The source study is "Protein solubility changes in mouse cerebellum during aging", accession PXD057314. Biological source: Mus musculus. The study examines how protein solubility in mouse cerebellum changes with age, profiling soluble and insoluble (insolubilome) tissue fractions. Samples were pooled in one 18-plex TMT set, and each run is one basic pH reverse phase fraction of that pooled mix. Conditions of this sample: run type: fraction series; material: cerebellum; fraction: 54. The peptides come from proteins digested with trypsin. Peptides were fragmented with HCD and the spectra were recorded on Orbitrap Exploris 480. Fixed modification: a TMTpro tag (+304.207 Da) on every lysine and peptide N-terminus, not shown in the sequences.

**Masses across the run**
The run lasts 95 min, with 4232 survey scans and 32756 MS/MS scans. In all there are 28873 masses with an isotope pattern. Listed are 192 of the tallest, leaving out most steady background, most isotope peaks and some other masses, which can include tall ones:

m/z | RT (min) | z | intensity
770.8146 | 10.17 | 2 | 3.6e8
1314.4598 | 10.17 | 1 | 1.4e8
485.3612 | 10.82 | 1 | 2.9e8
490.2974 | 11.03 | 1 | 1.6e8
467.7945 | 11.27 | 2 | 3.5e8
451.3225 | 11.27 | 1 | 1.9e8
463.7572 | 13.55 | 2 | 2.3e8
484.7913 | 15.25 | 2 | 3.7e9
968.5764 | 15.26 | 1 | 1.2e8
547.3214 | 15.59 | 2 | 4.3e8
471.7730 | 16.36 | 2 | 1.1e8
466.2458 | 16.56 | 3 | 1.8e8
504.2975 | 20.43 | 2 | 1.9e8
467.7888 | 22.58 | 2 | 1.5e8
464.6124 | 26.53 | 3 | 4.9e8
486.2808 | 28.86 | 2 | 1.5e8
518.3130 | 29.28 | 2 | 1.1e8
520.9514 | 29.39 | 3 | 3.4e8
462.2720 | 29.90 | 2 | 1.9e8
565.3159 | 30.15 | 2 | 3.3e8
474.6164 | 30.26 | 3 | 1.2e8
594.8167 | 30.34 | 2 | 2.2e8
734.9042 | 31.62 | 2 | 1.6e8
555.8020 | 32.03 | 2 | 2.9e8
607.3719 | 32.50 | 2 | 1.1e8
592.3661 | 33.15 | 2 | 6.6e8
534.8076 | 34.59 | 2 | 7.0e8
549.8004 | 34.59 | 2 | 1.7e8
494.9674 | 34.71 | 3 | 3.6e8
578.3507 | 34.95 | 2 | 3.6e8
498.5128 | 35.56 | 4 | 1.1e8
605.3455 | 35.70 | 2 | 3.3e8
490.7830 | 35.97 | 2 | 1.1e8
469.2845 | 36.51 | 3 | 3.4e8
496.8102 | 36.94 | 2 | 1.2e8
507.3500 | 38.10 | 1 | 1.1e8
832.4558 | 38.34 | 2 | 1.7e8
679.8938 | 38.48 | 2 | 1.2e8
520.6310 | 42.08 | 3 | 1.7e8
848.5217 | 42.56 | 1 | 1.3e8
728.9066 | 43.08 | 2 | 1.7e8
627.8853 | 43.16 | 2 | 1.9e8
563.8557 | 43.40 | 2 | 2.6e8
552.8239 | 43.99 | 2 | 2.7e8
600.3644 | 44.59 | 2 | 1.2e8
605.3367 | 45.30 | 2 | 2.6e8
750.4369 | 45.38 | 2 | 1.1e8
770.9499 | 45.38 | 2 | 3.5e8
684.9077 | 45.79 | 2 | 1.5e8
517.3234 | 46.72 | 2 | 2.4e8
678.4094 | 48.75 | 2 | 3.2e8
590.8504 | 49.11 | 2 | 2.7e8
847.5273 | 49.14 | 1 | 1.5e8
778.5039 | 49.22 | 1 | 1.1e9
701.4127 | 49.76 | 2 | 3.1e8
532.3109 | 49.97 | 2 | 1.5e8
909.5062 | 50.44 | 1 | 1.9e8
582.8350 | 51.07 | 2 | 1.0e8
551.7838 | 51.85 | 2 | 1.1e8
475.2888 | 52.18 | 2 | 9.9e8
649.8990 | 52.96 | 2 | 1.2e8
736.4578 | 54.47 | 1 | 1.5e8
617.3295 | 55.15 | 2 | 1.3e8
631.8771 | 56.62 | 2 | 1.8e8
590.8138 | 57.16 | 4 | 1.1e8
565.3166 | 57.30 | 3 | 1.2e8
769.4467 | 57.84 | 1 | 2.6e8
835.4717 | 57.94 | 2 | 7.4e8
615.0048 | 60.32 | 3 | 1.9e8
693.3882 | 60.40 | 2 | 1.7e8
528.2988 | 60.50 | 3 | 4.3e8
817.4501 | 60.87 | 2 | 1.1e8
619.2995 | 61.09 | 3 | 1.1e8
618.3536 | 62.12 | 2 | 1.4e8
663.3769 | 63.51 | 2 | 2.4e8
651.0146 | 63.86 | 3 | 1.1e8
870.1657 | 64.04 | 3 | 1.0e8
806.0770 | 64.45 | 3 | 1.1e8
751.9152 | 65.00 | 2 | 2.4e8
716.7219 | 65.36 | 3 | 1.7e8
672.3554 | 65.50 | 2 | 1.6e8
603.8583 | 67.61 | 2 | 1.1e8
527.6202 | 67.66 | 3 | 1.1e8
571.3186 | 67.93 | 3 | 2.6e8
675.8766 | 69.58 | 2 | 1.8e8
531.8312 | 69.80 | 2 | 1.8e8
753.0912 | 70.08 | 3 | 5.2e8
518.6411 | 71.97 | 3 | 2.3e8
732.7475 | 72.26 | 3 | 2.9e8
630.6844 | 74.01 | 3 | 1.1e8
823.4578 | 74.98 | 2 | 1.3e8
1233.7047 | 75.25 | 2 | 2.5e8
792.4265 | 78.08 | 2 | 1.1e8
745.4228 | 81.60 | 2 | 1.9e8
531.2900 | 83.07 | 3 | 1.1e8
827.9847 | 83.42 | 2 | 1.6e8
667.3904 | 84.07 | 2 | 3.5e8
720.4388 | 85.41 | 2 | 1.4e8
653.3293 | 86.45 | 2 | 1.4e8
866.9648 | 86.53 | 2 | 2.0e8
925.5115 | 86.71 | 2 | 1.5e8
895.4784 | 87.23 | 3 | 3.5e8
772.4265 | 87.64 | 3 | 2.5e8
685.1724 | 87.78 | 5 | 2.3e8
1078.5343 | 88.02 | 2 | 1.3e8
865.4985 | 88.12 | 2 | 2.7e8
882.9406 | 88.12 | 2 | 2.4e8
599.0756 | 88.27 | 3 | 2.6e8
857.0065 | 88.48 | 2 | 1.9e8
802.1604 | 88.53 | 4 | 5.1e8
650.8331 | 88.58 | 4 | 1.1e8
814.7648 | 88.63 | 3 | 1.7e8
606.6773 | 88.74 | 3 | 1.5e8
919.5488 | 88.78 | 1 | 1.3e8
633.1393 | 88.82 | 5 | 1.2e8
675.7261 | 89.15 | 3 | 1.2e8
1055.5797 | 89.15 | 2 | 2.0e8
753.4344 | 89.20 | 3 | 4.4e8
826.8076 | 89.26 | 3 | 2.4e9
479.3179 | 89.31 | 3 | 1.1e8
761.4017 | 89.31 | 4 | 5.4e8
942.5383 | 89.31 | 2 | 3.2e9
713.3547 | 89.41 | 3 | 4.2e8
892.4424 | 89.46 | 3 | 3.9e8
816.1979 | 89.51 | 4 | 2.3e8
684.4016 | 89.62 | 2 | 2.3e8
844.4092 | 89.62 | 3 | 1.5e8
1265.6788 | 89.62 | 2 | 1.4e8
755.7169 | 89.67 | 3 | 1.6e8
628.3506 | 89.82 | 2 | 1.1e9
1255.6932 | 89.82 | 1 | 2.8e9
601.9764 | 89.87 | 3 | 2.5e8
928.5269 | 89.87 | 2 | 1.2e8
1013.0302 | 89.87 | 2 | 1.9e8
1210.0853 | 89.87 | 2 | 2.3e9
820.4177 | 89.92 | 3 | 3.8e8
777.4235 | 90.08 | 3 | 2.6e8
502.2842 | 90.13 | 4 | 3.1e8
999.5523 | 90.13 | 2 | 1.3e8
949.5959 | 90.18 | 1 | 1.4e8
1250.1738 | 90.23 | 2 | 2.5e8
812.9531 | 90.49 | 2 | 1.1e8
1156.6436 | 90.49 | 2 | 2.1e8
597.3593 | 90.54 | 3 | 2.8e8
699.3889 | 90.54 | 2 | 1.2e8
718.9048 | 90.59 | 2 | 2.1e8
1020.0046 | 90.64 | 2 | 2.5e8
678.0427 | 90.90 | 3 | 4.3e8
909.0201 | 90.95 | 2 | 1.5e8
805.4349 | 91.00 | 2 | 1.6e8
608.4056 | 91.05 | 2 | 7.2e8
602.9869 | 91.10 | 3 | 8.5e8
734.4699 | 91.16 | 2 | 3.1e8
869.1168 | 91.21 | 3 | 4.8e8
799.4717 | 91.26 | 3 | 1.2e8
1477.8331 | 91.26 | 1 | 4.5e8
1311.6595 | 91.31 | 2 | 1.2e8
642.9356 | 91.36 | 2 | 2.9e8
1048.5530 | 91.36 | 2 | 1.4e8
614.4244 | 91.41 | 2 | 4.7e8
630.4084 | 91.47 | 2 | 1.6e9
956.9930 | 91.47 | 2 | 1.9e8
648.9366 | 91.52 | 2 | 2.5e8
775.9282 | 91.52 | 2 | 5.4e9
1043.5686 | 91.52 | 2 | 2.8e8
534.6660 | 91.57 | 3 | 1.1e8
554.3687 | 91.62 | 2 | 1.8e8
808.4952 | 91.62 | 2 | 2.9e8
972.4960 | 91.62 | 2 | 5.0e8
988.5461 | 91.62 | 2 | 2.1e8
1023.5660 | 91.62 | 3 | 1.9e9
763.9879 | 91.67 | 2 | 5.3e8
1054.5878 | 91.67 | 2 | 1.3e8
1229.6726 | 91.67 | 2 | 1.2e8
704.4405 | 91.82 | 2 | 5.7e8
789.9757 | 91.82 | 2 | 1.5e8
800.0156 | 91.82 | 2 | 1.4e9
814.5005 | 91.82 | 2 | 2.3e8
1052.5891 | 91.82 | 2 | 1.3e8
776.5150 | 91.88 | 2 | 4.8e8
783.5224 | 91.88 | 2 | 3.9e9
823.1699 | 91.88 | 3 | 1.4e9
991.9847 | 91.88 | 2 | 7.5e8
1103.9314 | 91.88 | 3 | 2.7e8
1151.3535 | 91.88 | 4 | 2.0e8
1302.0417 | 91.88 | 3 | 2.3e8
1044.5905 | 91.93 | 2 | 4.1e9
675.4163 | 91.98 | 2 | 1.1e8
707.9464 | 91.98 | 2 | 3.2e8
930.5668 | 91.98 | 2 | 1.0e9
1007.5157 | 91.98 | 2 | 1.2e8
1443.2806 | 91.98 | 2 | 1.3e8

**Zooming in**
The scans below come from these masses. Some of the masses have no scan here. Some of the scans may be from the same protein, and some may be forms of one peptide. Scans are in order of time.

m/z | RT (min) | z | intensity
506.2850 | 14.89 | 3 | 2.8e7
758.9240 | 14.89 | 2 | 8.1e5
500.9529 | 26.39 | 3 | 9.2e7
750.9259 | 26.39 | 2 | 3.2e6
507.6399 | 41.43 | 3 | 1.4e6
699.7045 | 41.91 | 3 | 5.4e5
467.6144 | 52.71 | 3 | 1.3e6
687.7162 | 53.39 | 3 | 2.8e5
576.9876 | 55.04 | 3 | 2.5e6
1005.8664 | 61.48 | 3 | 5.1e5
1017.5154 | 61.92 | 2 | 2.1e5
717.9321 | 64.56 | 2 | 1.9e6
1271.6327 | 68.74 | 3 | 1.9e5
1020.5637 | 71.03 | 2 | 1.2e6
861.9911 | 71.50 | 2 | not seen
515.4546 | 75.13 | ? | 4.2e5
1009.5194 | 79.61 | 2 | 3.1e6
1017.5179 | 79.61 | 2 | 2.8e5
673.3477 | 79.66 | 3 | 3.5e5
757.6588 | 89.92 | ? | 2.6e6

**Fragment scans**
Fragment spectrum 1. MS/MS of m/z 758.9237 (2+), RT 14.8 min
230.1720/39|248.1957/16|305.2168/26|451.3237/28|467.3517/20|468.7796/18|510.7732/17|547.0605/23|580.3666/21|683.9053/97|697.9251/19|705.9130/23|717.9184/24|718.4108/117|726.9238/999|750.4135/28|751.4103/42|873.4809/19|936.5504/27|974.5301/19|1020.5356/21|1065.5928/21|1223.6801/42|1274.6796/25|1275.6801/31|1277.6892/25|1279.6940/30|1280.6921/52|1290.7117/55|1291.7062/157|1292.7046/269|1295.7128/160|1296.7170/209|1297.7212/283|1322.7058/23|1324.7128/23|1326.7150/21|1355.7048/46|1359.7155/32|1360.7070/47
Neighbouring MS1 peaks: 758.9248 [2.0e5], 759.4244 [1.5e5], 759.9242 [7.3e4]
Rank 1: M(ox)EAEREK, probability 90%
From: Complexin-2 (Cplx2, P84086)
Peak annotations:
230.1720/39 ?|248.1957/16 ?|305.2168/26 cleaved tag|451.3237/28 y(1)+|467.3517/20 ?|468.7796/18 y(5)++|510.7732/17 ?|547.0605/23 ?|580.3666/21 y(2)+|683.9053/97 ?|697.9251/19 ?|705.9130/23 ?|717.9184/24 ?|718.4108/117 ?|726.9238/999 prec-CH4SO++|750.4135/28 prec-NH3++|751.4103/42 ?|873.4809/19 b(5)-CH4SO+|936.5504/27 y(5)+|974.5301/19 ?|1020.5356/21 ?|1065.5928/21 y(6)+|1223.6801/42 ?|1274.6796/25 ?|1275.6801/31 ?|1277.6892/25 ?|1279.6940/30 ?|1280.6921/52 ?|1290.7117/55 ?|1291.7062/157 ?|1292.7046/269 ?|1295.7128/160 ?|1296.7170/209 ?|1297.7212/283 ?|1322.7058/23 ?|1324.7128/23 ?|1326.7150/21 ?|1355.7048/46 ?|1359.7155/32 ?|1360.7070/47 ?

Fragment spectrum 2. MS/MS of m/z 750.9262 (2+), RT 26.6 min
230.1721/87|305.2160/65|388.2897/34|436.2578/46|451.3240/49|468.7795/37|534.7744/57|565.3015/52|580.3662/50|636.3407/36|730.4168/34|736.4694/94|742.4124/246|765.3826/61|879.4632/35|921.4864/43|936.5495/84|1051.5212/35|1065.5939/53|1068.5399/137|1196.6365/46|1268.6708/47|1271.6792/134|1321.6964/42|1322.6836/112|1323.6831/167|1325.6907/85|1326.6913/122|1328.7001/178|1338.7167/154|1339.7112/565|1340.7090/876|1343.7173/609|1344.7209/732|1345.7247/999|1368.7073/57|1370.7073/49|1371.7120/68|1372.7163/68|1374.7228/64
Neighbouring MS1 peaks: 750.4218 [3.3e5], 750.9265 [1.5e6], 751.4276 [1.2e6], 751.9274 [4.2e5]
Relative to scan 1, the neutral mass is about 16.00 Da lighter. Recurring here: that scan's y(1)+, y(2)+, y(5)+, y(5)++ and y(6)+.
Rank 1: MEAEREK, probability 90%
From: Complexin-2 (Cplx2, P84086)
Peak annotations:
230.1721/87 ?|305.2160/65 cleaved tag|388.2897/34 ?|436.2578/46 b(1)+|451.3240/49 y(1)+|468.7795/37 y(5)++|534.7744/57 ?|565.3015/52 b(2)+|580.3662/50 y(2)+|636.3407/36 b(3)+|730.4168/34 ?|736.4694/94 y(3)+|742.4124/246 prec-NH3++|765.3826/61 b(4)+|879.4632/35 ?|921.4864/43 b(5)+|936.5495/84 y(5)+|1051.5212/35 ?|1065.5939/53 y(6)+|1068.5399/137 ?|1196.6365/46 ?|1268.6708/47 ?|1271.6792/134 ?|1321.6964/42 ?|1322.6836/112 ?|1323.6831/167 ?|1325.6907/85 ?|1326.6913/122 ?|1328.7001/178 ?|1338.7167/154 ?|1339.7112/565 ?|1340.7090/876 ?|1343.7173/609 ?|1344.7209/732 ?|1345.7247/999 ?|1368.7073/57 ?|1370.7073/49 ?|1371.7120/68 ?|1372.7163/68 ?|1374.7228/64 ?

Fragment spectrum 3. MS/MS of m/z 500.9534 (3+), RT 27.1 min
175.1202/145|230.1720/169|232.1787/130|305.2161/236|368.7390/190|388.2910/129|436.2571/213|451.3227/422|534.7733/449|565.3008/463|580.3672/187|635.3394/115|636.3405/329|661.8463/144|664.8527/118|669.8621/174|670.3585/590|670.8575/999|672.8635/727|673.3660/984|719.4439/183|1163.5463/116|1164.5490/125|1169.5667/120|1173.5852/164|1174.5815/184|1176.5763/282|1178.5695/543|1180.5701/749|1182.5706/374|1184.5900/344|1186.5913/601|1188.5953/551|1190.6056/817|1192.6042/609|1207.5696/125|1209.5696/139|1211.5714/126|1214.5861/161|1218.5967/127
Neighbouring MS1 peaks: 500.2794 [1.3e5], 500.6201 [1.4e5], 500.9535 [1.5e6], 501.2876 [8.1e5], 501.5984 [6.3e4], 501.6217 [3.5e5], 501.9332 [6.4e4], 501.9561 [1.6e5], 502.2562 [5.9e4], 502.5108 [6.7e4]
Same neutral mass as scan 2, at another charge. The peaks in common include that scan's b(1)+, b(2)+, b(3)+, y(1)+ and y(2)+.
Rank 1: MEAEREK, probability 90%
From: Complexin-2 (Cplx2, P84086)
Peak annotations:
175.1202/145 ?|230.1720/169 ?|232.1787/130 ?|305.2161/236 cleaved tag|368.7390/190 y(3)++|388.2910/129 ?|436.2571/213 b(1)+|451.3227/422 y(1)+|534.7733/449 ?|565.3008/463 b(2)+|580.3672/187 y(2)+|635.3394/115 ?|636.3405/329 b(3)+|661.8463/144 ?|664.8527/118 ?|669.8621/174 ?|670.3585/590 ?|670.8575/999 ?|672.8635/727 ?|673.3660/984 ?|719.4439/183 y(3)-NH3+|1163.5463/116 ?|1164.5490/125 ?|1169.5667/120 ?|1173.5852/164 ?|1174.5815/184 ?|1176.5763/282 ?|1178.5695/543 ?|1180.5701/749 ?|1182.5706/374 ?|1184.5900/344 ?|1186.5913/601 ?|1188.5953/551 ?|1190.6056/817 ?|1192.6042/609 ?|1207.5696/125 ?|1209.5696/139 ?|1211.5714/126 ?|1214.5861/161 ?|1218.5967/127 ?

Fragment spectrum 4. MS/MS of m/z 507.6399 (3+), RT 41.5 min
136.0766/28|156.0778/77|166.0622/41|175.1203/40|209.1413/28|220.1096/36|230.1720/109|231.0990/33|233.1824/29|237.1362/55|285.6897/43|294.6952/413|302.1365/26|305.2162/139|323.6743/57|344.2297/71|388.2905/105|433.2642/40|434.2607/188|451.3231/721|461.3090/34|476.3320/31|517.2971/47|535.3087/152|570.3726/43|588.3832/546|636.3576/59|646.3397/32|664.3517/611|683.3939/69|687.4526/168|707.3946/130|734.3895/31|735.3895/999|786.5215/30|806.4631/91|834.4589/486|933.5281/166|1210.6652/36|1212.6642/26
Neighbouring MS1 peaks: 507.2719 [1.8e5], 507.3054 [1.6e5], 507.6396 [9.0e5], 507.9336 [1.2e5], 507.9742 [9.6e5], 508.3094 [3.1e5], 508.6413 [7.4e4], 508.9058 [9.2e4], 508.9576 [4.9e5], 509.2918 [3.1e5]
Rank 1: ETEAVVHK, probability 99%
From: Dynein axonemal assembly factor 5 (Dnaaf5, B9EJR8)
Peak annotations:
136.0766/28 ?|156.0778/77 ?|166.0622/41 ?|175.1203/40 ?|209.1413/28 int VH-CO|220.1096/36 ?|230.1720/109 ?|231.0990/33 int TE|233.1824/29 ?|237.1362/55 int VH|285.6897/43 ?|294.6952/413 y(2)++|302.1365/26 int TEA|305.2162/139 cleaved tag|323.6743/57 ?|344.2297/71 y(3)++|388.2905/105 ?|433.2642/40 ?|434.2607/188 b(1)+|451.3231/721 y(1)+|461.3090/34 ?|476.3320/31 ?|517.2971/47 b(2)-H2O+|535.3087/152 b(2)+|570.3726/43 y(2)-H2O+|588.3832/546 y(2)+|636.3576/59 a(3)+|646.3397/32 b(3)-H2O+|664.3517/611 b(3)+|683.3939/69 ?|687.4526/168 y(3)+|707.3946/130 a(4)+|734.3895/31 ?|735.3895/999 b(4)+|786.5215/30 y(4)+|806.4631/91 a(5)+|834.4589/486 b(5)+|933.5281/166 b(6)+|1210.6652/36 ?|1212.6642/26 ?

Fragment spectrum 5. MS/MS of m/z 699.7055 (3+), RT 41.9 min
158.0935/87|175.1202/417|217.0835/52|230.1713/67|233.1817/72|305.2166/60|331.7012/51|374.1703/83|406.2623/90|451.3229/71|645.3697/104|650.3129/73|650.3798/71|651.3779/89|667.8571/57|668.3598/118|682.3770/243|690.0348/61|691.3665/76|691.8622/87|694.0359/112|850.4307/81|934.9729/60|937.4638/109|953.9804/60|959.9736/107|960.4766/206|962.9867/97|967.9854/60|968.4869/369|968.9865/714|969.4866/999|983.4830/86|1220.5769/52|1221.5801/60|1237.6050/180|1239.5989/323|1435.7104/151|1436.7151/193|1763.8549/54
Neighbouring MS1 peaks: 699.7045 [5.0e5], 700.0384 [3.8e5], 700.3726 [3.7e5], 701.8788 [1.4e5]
Rank 1: GGSRPSSNLSSLSTASER, probability 90%
From: Bromodomain-containing protein 9 (Brd9, Q3UQU0)
Peak annotations:
158.0935/87 y(1)-NH3+|175.1202/417 y(1)+|217.0835/52 ?|230.1713/67 ?|233.1817/72 ?|305.2166/60 cleaved tag|331.7012/51 b(4)++|374.1703/83 y(3)-NH3+|406.2623/90 ?|451.3229/71 ?|645.3697/104 b(4)-NH3+|650.3129/73 y(6)+|650.3798/71 ?|651.3779/89 ?|667.8571/57 b(11)++|668.3598/118 ?|682.3770/243 ?|690.0348/61 ?|691.3665/76 ?|691.8622/87 ?|694.0359/112 ?|850.4307/81 y(8)+|934.9729/60 ?|937.4638/109 y(9)+|953.9804/60 ?|959.9736/107 ?|960.4766/206 ?|962.9867/97 ?|967.9854/60 ?|968.4869/369 ?|968.9865/714 ?|969.4866/999 ?|983.4830/86 ?|1220.5769/52 ?|1221.5801/60 ?|1237.6050/180 ?|1239.5989/323 ?|1435.7104/151 y(14)+|1436.7151/193 y(14)+ 13C|1763.8549/54 ?

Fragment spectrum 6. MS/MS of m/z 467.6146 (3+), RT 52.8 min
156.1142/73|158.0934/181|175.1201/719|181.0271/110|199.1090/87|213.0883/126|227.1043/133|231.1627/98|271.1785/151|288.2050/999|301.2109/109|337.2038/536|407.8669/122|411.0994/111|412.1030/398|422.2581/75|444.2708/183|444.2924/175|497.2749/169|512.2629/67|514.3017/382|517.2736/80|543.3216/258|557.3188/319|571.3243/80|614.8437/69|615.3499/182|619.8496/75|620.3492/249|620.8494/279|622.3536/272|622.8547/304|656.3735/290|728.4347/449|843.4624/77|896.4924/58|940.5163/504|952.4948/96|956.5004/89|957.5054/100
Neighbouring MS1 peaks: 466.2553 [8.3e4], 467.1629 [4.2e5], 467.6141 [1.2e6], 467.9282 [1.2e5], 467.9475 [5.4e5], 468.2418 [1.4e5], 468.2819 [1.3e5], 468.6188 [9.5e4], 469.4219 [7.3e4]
Rank 1: RPDITPELR, probability 99%
From: Alpha-1-acid glycoprotein 2 (Orm2, P07361) (or a close relative)
Peak annotations:
156.1142/73 ?|158.0934/181 y(1)-NH3+|175.1201/719 y(1)+|181.0271/110 ?|199.1090/87 int TP|213.0883/126 int PD|227.1043/133 int PE|231.1627/98 b(1)++|271.1785/151 y(2)-NH3+|288.2050/999 y(2)+|301.2109/109 ?|337.2038/536 b(3)++|407.8669/122 ?|411.0994/111 ?|412.1030/398 ?|422.2581/75 ?|444.2708/183 b(5)++|444.2924/175 ?|497.2749/169 y(4)-NH3+|512.2629/67 ?|514.3017/382 y(4)+|517.2736/80 ?|543.3216/258 ?|557.3188/319 b(7)++|571.3243/80 ?|614.8437/69 ?|615.3499/182 y(5)+|619.8496/75 ?|620.3492/249 ?|620.8494/279 ?|622.3536/272 ?|622.8547/304 ?|656.3735/290 b(3)-NH3+|728.4347/449 y(6)+|843.4624/77 y(7)+|896.4924/58 ?|940.5163/504 y(8)+|952.4948/96 ?|956.5004/89 ?|957.5054/100 ?

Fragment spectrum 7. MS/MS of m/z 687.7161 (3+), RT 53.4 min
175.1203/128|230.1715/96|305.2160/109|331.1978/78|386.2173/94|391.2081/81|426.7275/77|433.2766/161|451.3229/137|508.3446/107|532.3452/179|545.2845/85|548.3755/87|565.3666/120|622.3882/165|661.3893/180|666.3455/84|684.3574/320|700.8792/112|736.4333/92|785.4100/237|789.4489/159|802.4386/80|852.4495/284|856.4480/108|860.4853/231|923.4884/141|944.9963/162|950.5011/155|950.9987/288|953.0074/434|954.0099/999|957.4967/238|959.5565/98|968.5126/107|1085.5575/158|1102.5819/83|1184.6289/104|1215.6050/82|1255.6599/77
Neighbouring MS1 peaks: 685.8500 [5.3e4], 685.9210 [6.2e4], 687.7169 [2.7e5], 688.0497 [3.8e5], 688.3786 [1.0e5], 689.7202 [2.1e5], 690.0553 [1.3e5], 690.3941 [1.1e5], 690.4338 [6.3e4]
Rank 1: QVEQAVQTAPYRGGPR, probability 99%
From: Protein bassoon (Bsn, O88737)
Peak annotations:
175.1203/128 y(1)+|230.1715/96 ?|305.2160/109 cleaved tag|331.1978/78 ?|386.2173/94 y(4)+|391.2081/81 ?|426.7275/77 ?|433.2766/161 b(1)+|451.3229/137 ?|508.3446/107 ?|532.3452/179 b(2)+|545.2845/85 ?|548.3755/87 ?|565.3666/120 ?|622.3882/165 ?|661.3893/180 b(3)+|666.3455/84 ?|684.3574/320 ?|700.8792/112 y(13)++|736.4333/92 ?|785.4100/237 y(7)-NH3+|789.4489/159 b(4)+|802.4386/80 y(7)+|852.4495/284 ?|856.4480/108 y(8)-NH3+|860.4853/231 b(5)+|923.4884/141 ?|944.9963/162 ?|950.5011/155 ?|950.9987/288 ?|953.0074/434 ?|954.0099/999 ?|957.4967/238 y(9)-NH3+|959.5565/98 b(6)+|968.5126/107 ?|1085.5575/158 y(10)-NH3+|1102.5819/83 y(10)+|1184.6289/104 y(11)-NH3+|1215.6050/82 ?|1255.6599/77 y(12)-NH3+

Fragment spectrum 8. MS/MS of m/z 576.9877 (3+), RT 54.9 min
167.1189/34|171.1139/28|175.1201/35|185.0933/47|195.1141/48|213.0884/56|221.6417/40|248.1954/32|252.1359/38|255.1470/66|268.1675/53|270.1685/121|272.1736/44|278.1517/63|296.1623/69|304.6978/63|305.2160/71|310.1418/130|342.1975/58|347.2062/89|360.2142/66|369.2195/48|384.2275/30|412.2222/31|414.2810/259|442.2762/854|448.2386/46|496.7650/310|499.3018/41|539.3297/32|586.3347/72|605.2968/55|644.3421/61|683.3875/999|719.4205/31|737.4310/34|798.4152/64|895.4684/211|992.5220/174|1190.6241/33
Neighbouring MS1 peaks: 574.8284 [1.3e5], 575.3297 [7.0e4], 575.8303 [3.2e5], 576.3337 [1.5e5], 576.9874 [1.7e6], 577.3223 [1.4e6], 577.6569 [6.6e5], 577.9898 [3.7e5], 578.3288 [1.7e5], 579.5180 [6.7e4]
Rank 1: HPPTPPDPSGGLPR, probability 99%
From: Gamma-aminobutyric acid type B receptor subunit 1 (Gabbr1, Q9WV18)
Peak annotations:
167.1189/34 int PP-CO|171.1139/28 int GL|175.1201/35 y(1)+|185.0933/47 int PS|195.1141/48 int PP|213.0884/56 int PD|221.6417/40 b(1)++|248.1954/32 ?|252.1359/38 ?|255.1470/66 y(2)-NH3+|268.1675/53 int GLP|270.1685/121 b(2)++|272.1736/44 y(2)+|278.1517/63 int PPT-H2O|296.1623/69 int PPT|304.6978/63 ?|305.2160/71 cleaved tag|310.1418/130 int PPD|342.1975/58 y(7)++|347.2062/89 ?|360.2142/66 b(4)-H2O++|369.2195/48 b(4)++|384.2275/30 ?|412.2222/31 int PSGGL|414.2810/259 a(1)+|442.2762/854 b(1)+|448.2386/46 y(9)++|496.7650/310 y(10)++|499.3018/41 y(5)+|539.3297/32 b(2)+|586.3347/72 y(6)+|605.2968/55 int PPTPPD|644.3421/61 b(10)++|683.3875/999 y(7)+|719.4205/31 b(4)-H2O+|737.4310/34 b(4)+|798.4152/64 y(8)+|895.4684/211 y(9)+|992.5220/174 y(10)+|1190.6241/33 y(12)+

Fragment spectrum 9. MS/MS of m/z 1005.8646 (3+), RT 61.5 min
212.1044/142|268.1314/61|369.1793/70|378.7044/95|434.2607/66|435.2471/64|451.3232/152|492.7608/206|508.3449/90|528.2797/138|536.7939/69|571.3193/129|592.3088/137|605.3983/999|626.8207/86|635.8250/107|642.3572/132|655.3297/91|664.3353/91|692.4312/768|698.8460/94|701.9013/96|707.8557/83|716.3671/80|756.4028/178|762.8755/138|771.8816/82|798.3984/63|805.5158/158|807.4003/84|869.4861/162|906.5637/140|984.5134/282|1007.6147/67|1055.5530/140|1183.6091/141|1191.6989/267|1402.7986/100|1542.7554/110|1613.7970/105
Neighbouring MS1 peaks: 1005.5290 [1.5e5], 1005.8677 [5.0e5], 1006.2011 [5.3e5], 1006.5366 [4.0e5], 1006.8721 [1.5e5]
Rank 1: EHANIDAQSGSQAPNPSTTISPGK, probability 99%
From: NAD-dependent protein deacetylase sirtuin-2 (Sirt2, Q8VDQ8)
Peak annotations:
212.1044/142 int PN|268.1314/61 ?|369.1793/70 ?|378.7044/95 b(4)++|434.2607/66 b(1)+|435.2471/64 b(5)++|451.3232/152 y(1)+|492.7608/206 b(6)++|508.3449/90 y(2)+|528.2797/138 b(7)++|536.7939/69 ?|571.3193/129 b(2)+|592.3088/137 b(8)++|605.3983/999 y(3)+|626.8207/86 b(9)-H2O++|635.8250/107 b(9)++|642.3572/132 b(3)+|655.3297/91 b(10)-H2O++|664.3353/91 b(10)++|692.4312/768 y(4)+|698.8460/94 b(11)-H2O++|701.9013/96 y(11)++|707.8557/83 b(11)++|716.3671/80 ?|756.4028/178 b(4)+|762.8755/138 b(12)-H2O++|771.8816/82 b(12)++|798.3984/63 b(13)-H2O++|805.5158/158 y(5)+|807.4003/84 b(13)++|869.4861/162 b(5)+|906.5637/140 y(6)+|984.5134/282 b(6)+|1007.6147/67 y(7)+|1055.5530/140 b(7)+|1183.6091/141 b(8)+|1191.6989/267 y(9)+|1402.7986/100 y(11)+|1542.7554/110 b(12)+|1613.7970/105 b(13)+

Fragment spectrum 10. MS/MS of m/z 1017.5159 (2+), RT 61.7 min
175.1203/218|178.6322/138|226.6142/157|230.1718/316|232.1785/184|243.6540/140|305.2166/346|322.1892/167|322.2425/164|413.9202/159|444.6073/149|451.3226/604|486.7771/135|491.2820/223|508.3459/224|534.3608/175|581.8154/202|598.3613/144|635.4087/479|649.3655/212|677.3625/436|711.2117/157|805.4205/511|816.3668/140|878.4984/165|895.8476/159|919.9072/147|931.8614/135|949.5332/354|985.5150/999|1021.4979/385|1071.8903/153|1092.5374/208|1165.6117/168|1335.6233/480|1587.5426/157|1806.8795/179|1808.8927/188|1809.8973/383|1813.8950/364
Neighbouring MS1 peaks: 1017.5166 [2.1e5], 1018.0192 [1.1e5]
Rank 1: GEWQSEAQDTM(ox)K, probability 99%
From: Gamma-aminobutyric acid type B receptor subunit 1 (Gabbr1, Q9WV18)
Peak annotations:
175.1203/218 ?|178.6322/138 ?|226.6142/157 ?|230.1718/316 ?|232.1785/184 ?|243.6540/140 ?|305.2166/346 cleaved tag|322.1892/167 ?|322.2425/164 ?|413.9202/159 ?|444.6073/149 ?|451.3226/604 y(1)+|486.7771/135 ?|491.2820/223 b(2)+|508.3459/224 ?|534.3608/175 y(2)-CH4SO+|581.8154/202 ?|598.3613/144 y(2)+|635.4087/479 y(3)-CH4SO+|649.3655/212 a(3)+|677.3625/436 b(3)+|711.2117/157 ?|805.4205/511 b(4)+|816.3668/140 ?|878.4984/165 y(5)-CH4SO+|895.8476/159 ?|919.9072/147 ?|931.8614/135 ?|949.5332/354 y(6)-CH4SO+|985.5150/999 prec-CH4SO++|1021.4979/385 b(6)+|1071.8903/153 ?|1092.5374/208 b(7)+|1165.6117/168 y(8)-CH4SO+|1335.6233/480 b(9)+|1587.5426/157 ?|1806.8795/179 ?|1808.8927/188 ?|1809.8973/383 ?|1813.8950/364 ?

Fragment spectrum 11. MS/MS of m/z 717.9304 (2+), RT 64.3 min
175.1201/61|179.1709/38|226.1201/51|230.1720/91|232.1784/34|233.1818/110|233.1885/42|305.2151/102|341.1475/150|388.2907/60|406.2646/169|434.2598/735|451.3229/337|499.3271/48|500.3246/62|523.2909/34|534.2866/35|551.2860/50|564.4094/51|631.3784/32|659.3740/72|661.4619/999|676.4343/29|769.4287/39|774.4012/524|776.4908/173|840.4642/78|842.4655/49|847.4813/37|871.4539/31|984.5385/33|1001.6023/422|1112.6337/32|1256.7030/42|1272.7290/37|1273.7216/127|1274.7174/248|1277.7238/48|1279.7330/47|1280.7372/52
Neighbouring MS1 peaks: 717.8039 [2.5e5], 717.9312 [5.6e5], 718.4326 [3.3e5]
Rank 1: EPQDPLK, probability 99%
From: Protein bassoon (Bsn, O88737)
Peak annotations:
175.1201/61 ?|179.1709/38 ?|226.1201/51 int PQ|230.1720/91 ?|232.1784/34 ?|233.1818/110 ?|233.1885/42 ?|305.2151/102 cleaved tag|341.1475/150 int PQD|388.2907/60 ?|406.2646/169 a(1)+|434.2598/735 b(1)+|451.3229/337 y(1)+|499.3271/48 ?|500.3246/62 ?|523.2909/34 ?|534.2866/35 ?|551.2860/50 int PQDPL|564.4094/51 y(2)+|631.3784/32 a(3)+|659.3740/72 b(3)+|661.4619/999 y(3)+|676.4343/29 ?|769.4287/39 ?|774.4012/524 b(4)+|776.4908/173 y(4)+|840.4642/78 ?|842.4655/49 ?|847.4813/37 ?|871.4539/31 b(5)+|984.5385/33 b(6)+|1001.6023/422 y(6)+|1112.6337/32 ?|1256.7030/42 ?|1272.7290/37 ?|1273.7216/127 ?|1274.7174/248 ?|1277.7238/48 ?|1279.7330/47 ?|1280.7372/52 ?

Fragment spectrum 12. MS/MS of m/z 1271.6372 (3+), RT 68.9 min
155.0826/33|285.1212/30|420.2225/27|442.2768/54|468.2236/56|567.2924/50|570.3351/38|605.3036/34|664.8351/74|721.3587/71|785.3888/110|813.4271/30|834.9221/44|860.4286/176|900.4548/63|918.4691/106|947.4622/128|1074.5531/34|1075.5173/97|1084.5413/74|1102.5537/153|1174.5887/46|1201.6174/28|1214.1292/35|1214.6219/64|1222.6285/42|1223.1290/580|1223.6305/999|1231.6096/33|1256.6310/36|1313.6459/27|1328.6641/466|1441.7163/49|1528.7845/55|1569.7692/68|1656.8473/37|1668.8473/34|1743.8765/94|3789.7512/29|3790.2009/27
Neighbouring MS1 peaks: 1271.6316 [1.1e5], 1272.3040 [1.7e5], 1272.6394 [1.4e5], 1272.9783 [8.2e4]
Rank 1: HGASSSSPSPGGGAQVQSSVSGASLPGVQSPSAGQSASR, probability 99%
From: Ubinuclein-1 (Ubn1, Q4G0F8)
Peak annotations:
155.0826/33 int PG|285.1212/30 ?|420.2225/27 y(4)+|442.2768/54 b(1)+|468.2236/56 int PGGGAQ|567.2924/50 ?|570.3351/38 b(3)+|605.3036/34 y(6)+|664.8351/74 y(14)++|721.3587/71 b(14)++|785.3888/110 b(15)++|813.4271/30 b(6)-H2O+|834.9221/44 b(16)++|860.4286/176 y(9)+|900.4548/63 b(7)-H2O+|918.4691/106 b(7)+|947.4622/128 y(10)+|1074.5531/34 a(9)+|1075.5173/97 y(11)+|1084.5413/74 b(9)-H2O+|1102.5537/153 b(9)+|1174.5887/46 y(12)+|1201.6174/28 ?|1214.1292/35 ?|1214.6219/64 ?|1222.6285/42 ?|1223.1290/580 ?|1223.6305/999 ?|1231.6096/33 y(13)+|1256.6310/36 b(11)+|1313.6459/27 b(12)+|1328.6641/466 y(14)+|1441.7163/49 b(14)+|1528.7845/55 y(16)+|1569.7692/68 b(15)+|1656.8473/37 y(18)+|1668.8473/34 b(16)+|1743.8765/94 y(19)+|3789.7512/29 ?|3790.2009/27 ?

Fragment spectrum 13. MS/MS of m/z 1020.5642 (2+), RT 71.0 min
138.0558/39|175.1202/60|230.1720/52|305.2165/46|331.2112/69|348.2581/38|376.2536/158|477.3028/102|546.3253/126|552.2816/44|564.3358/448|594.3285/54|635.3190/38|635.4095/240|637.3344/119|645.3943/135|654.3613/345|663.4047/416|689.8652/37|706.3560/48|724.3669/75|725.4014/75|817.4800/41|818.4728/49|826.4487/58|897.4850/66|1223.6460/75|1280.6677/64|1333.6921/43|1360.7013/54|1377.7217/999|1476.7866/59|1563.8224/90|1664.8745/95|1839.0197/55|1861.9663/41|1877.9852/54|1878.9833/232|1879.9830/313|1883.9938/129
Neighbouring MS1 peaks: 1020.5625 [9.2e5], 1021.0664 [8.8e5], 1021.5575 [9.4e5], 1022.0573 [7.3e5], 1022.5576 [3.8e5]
Rank 1: ATSVPGPTQATAPPEVGR, probability 99%
From: Protein bassoon (Bsn, O88737)
Peak annotations:
138.0558/39 ?|175.1202/60 y(1)+|230.1720/52 ?|305.2165/46 cleaved tag|331.2112/69 y(3)+|348.2581/38 a(1)+|376.2536/158 b(1)+|477.3028/102 b(2)+|546.3253/126 b(3)-H2O+|552.2816/44 int PGPTQA|564.3358/448 b(3)+|594.3285/54 ?|635.3190/38 ?|635.4095/240 a(4)+|637.3344/119 y(6)-NH3+|645.3943/135 b(4)-H2O+|654.3613/345 y(6)+|663.4047/416 b(4)+|689.8652/37 ?|706.3560/48 ?|724.3669/75 ?|725.4014/75 y(7)+|817.4800/41 b(6)+|818.4728/49 ?|826.4487/58 y(8)+|897.4850/66 y(9)+|1223.6460/75 y(12)+|1280.6677/64 y(13)+|1333.6921/43 ?|1360.7013/54 y(14)-NH3+|1377.7217/999 y(14)+|1476.7866/59 y(15)+|1563.8224/90 y(16)+|1664.8745/95 y(17)+|1839.0197/55 ?|1861.9663/41 ?|1877.9852/54 ?|1878.9833/232 ?|1879.9830/313 ?|1883.9938/129 ?

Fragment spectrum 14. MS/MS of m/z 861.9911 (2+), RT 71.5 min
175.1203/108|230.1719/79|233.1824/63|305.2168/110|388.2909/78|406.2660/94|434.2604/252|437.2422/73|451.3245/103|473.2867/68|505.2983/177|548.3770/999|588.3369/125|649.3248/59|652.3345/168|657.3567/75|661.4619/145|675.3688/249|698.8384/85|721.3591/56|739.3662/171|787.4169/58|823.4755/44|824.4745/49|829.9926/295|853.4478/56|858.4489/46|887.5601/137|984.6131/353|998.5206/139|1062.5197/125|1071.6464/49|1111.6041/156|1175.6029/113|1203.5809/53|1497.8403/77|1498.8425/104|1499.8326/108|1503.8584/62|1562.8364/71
Rank 1: EAM(ox)SPPEIPK, probability 99%
From: Calmodulin-binding transcription activator 1 (Camta1, A2A891)
Peak annotations:
175.1203/108 ?|230.1719/79 ?|233.1824/63 ?|305.2168/110 cleaved tag|388.2909/78 ?|406.2660/94 a(1)+|434.2604/252 b(1)+|437.2422/73 int PPEI|451.3245/103 y(1)+|473.2867/68 ?|505.2983/177 b(2)+|548.3770/999 y(2)+|588.3369/125 b(3)-CH4SO+|649.3248/59 ?|652.3345/168 b(3)+|657.3567/75 ?|661.4619/145 y(3)+|675.3688/249 b(4)-CH4SO+|698.8384/85 ?|721.3591/56 b(4)-H2O+|739.3662/171 b(4)+|787.4169/58 ?|823.4755/44 ?|824.4745/49 ?|829.9926/295 prec-CH4SO++|853.4478/56 ?|858.4489/46 ?|887.5601/137 y(5)+|984.6131/353 y(6)+|998.5206/139 b(7)-CH4SO+|1062.5197/125 b(7)+|1071.6464/49 y(7)+|1111.6041/156 b(8)-CH4SO+|1175.6029/113 b(8)+|1203.5809/53 ?|1497.8403/77 ?|1498.8425/104 ?|1499.8326/108 ?|1503.8584/62 ?|1562.8364/71 ?

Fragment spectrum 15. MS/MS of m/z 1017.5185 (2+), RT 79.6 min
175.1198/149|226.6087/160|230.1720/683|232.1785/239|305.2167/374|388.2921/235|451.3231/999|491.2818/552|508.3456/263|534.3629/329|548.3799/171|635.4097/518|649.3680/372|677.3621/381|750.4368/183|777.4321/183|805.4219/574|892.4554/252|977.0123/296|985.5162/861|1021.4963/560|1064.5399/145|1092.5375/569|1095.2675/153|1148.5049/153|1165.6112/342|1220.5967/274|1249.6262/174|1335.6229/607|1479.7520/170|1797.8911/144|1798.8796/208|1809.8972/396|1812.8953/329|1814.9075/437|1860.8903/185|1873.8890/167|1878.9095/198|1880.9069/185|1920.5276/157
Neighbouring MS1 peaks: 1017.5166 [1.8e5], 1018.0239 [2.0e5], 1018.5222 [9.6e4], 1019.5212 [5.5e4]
The same precursor as scan 10, but 18 min later. Recurring here: scan 10's b(2)+, b(3)+, b(4)+, b(6)+, b(7)+, b(9)+ and y(1)+.
Rank 1: GEWQSEAQDTM(ox)K, probability 99%
From: Gamma-aminobutyric acid type B receptor subunit 1 (Gabbr1, Q9WV18)
Peak annotations:
175.1198/149 ?|226.6087/160 ?|230.1720/683 ?|232.1785/239 ?|305.2167/374 cleaved tag|388.2921/235 ?|451.3231/999 y(1)+|491.2818/552 b(2)+|508.3456/263 ?|534.3629/329 y(2)-CH4SO+|548.3799/171 ?|635.4097/518 y(3)-CH4SO+|649.3680/372 a(3)+|677.3621/381 b(3)+|750.4368/183 y(4)-CH4SO+|777.4321/183 a(4)+|805.4219/574 b(4)+|892.4554/252 b(5)+|977.0123/296 ?|985.5162/861 prec-CH4SO++|1021.4963/560 b(6)+|1064.5399/145 a(7)+|1092.5375/569 b(7)+|1095.2675/153 ?|1148.5049/153 ?|1165.6112/342 y(8)-CH4SO+|1220.5967/274 b(8)+|1249.6262/174 ?|1335.6229/607 b(9)+|1479.7520/170 y(10)-CH4SO+|1797.8911/144 ?|1798.8796/208 ?|1809.8972/396 ?|1812.8953/329 ?|1814.9075/437 ?|1860.8903/185 ?|1873.8890/167 ?|1878.9095/198 ?|1880.9069/185 ?|1920.5276/157 ?

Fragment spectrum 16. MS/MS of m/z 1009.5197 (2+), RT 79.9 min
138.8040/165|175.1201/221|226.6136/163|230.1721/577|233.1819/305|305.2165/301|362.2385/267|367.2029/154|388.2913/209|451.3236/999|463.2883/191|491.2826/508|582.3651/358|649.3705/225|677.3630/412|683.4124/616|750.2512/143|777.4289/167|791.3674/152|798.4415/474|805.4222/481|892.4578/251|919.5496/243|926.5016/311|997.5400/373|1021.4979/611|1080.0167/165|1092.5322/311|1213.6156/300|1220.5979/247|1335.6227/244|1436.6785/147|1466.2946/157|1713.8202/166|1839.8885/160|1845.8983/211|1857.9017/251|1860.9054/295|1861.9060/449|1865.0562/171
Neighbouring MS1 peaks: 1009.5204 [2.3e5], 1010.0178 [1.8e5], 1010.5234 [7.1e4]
Compared with scan 10, the neutral mass is about 15.99 Da lighter. Shared peaks include scan 10's b(2)+, b(3)+, b(4)+, b(6)+, b(7)+, b(9)+ and y(1)+. Moved by the same mass: that scan's y(2)+ to 582.3651.
Rank 1: GEWQSEAQDTMK, probability 99%
From: Gamma-aminobutyric acid type B receptor subunit 1 (Gabbr1, Q9WV18)
Peak annotations:
138.8040/165 ?|175.1201/221 ?|226.6136/163 ?|230.1721/577 ?|233.1819/305 ?|305.2165/301 cleaved tag|362.2385/267 b(1)+|367.2029/154 ?|388.2913/209 ?|451.3236/999 y(1)+|463.2883/191 a(2)+|491.2826/508 b(2)+|582.3651/358 y(2)+|649.3705/225 a(3)+|677.3630/412 b(3)+|683.4124/616 y(3)+|750.2512/143 ?|777.4289/167 a(4)+|791.3674/152 ?|798.4415/474 y(4)+|805.4222/481 b(4)+|892.4578/251 b(5)+|919.5496/243 ?|926.5016/311 y(5)+|997.5400/373 y(6)+|1021.4979/611 b(6)+|1080.0167/165 ?|1092.5322/311 b(7)+|1213.6156/300 y(8)+|1220.5979/247 b(8)+|1335.6227/244 b(9)+|1436.6785/147 b(10)+|1466.2946/157 ?|1713.8202/166 ?|1839.8885/160 ?|1845.8983/211 ?|1857.9017/251 ?|1860.9054/295 ?|1861.9060/449 ?|1865.0562/171 ?

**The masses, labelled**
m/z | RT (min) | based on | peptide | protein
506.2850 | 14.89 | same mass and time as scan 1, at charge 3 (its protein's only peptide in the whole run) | M(ox)EAEREK | Cplx2 (rests on one peptide)
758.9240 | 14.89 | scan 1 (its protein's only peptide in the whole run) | M(ox)EAEREK | Cplx2 (rests on one peptide)
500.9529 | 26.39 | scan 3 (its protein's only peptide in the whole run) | MEAEREK | Cplx2 (rests on one peptide)
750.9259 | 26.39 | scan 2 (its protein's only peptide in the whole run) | MEAEREK | Cplx2 (rests on one peptide)
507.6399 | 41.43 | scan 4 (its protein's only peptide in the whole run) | ETEAVVHK | Dnaaf5 (rests on one peptide)
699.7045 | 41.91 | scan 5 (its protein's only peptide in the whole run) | GGSRPSSNLSSLSTASER | Brd9 (rests on one peptide)
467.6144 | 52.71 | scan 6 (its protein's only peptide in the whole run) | RPDITPELR | Orm2 (or a close relative) (rests on one peptide)
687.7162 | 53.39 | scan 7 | QVEQAVQTAPYRGGPR | Bsn
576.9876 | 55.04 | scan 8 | HPPTPPDPSGGLPR | Gabbr1
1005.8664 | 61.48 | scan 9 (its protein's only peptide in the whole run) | EHANIDAQSGSQAPNPSTTISPGK | Sirt2 (rests on one peptide)
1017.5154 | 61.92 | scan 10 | GEWQSEAQDTM(ox)K | Gabbr1
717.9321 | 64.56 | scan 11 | EPQDPLK | Bsn
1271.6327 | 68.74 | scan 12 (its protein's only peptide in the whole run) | HGASSSSPSPGGGAQVQSSVSGASLPGVQSPSAGQSASR | Ubn1 (rests on one peptide)
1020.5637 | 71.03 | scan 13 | ATSVPGPTQATAPPEVGR | Bsn
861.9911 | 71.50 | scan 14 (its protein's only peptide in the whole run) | EAM(ox)SPPEIPK | Camta1 (rests on one peptide)
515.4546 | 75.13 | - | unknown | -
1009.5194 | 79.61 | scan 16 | GEWQSEAQDTMK | Gabbr1
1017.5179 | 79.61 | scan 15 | GEWQSEAQDTM(ox)K | Gabbr1
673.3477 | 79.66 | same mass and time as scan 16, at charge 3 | GEWQSEAQDTMK | Gabbr1
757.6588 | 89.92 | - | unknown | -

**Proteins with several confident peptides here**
- Scans 7, 11 and 13: 3 peptides of Protein bassoon (Bsn, O88737). These scans cover residues 282-299, 1360-1366 and 1781-1796 of its 3942 residues.
- Scans 8, 10, 15 and 16: 2 peptides of Gamma-aminobutyric acid type B receptor subunit 1 (Gabbr1, Q9WV18). These scans cover residues 863-874 and 926-939 of its 960 residues.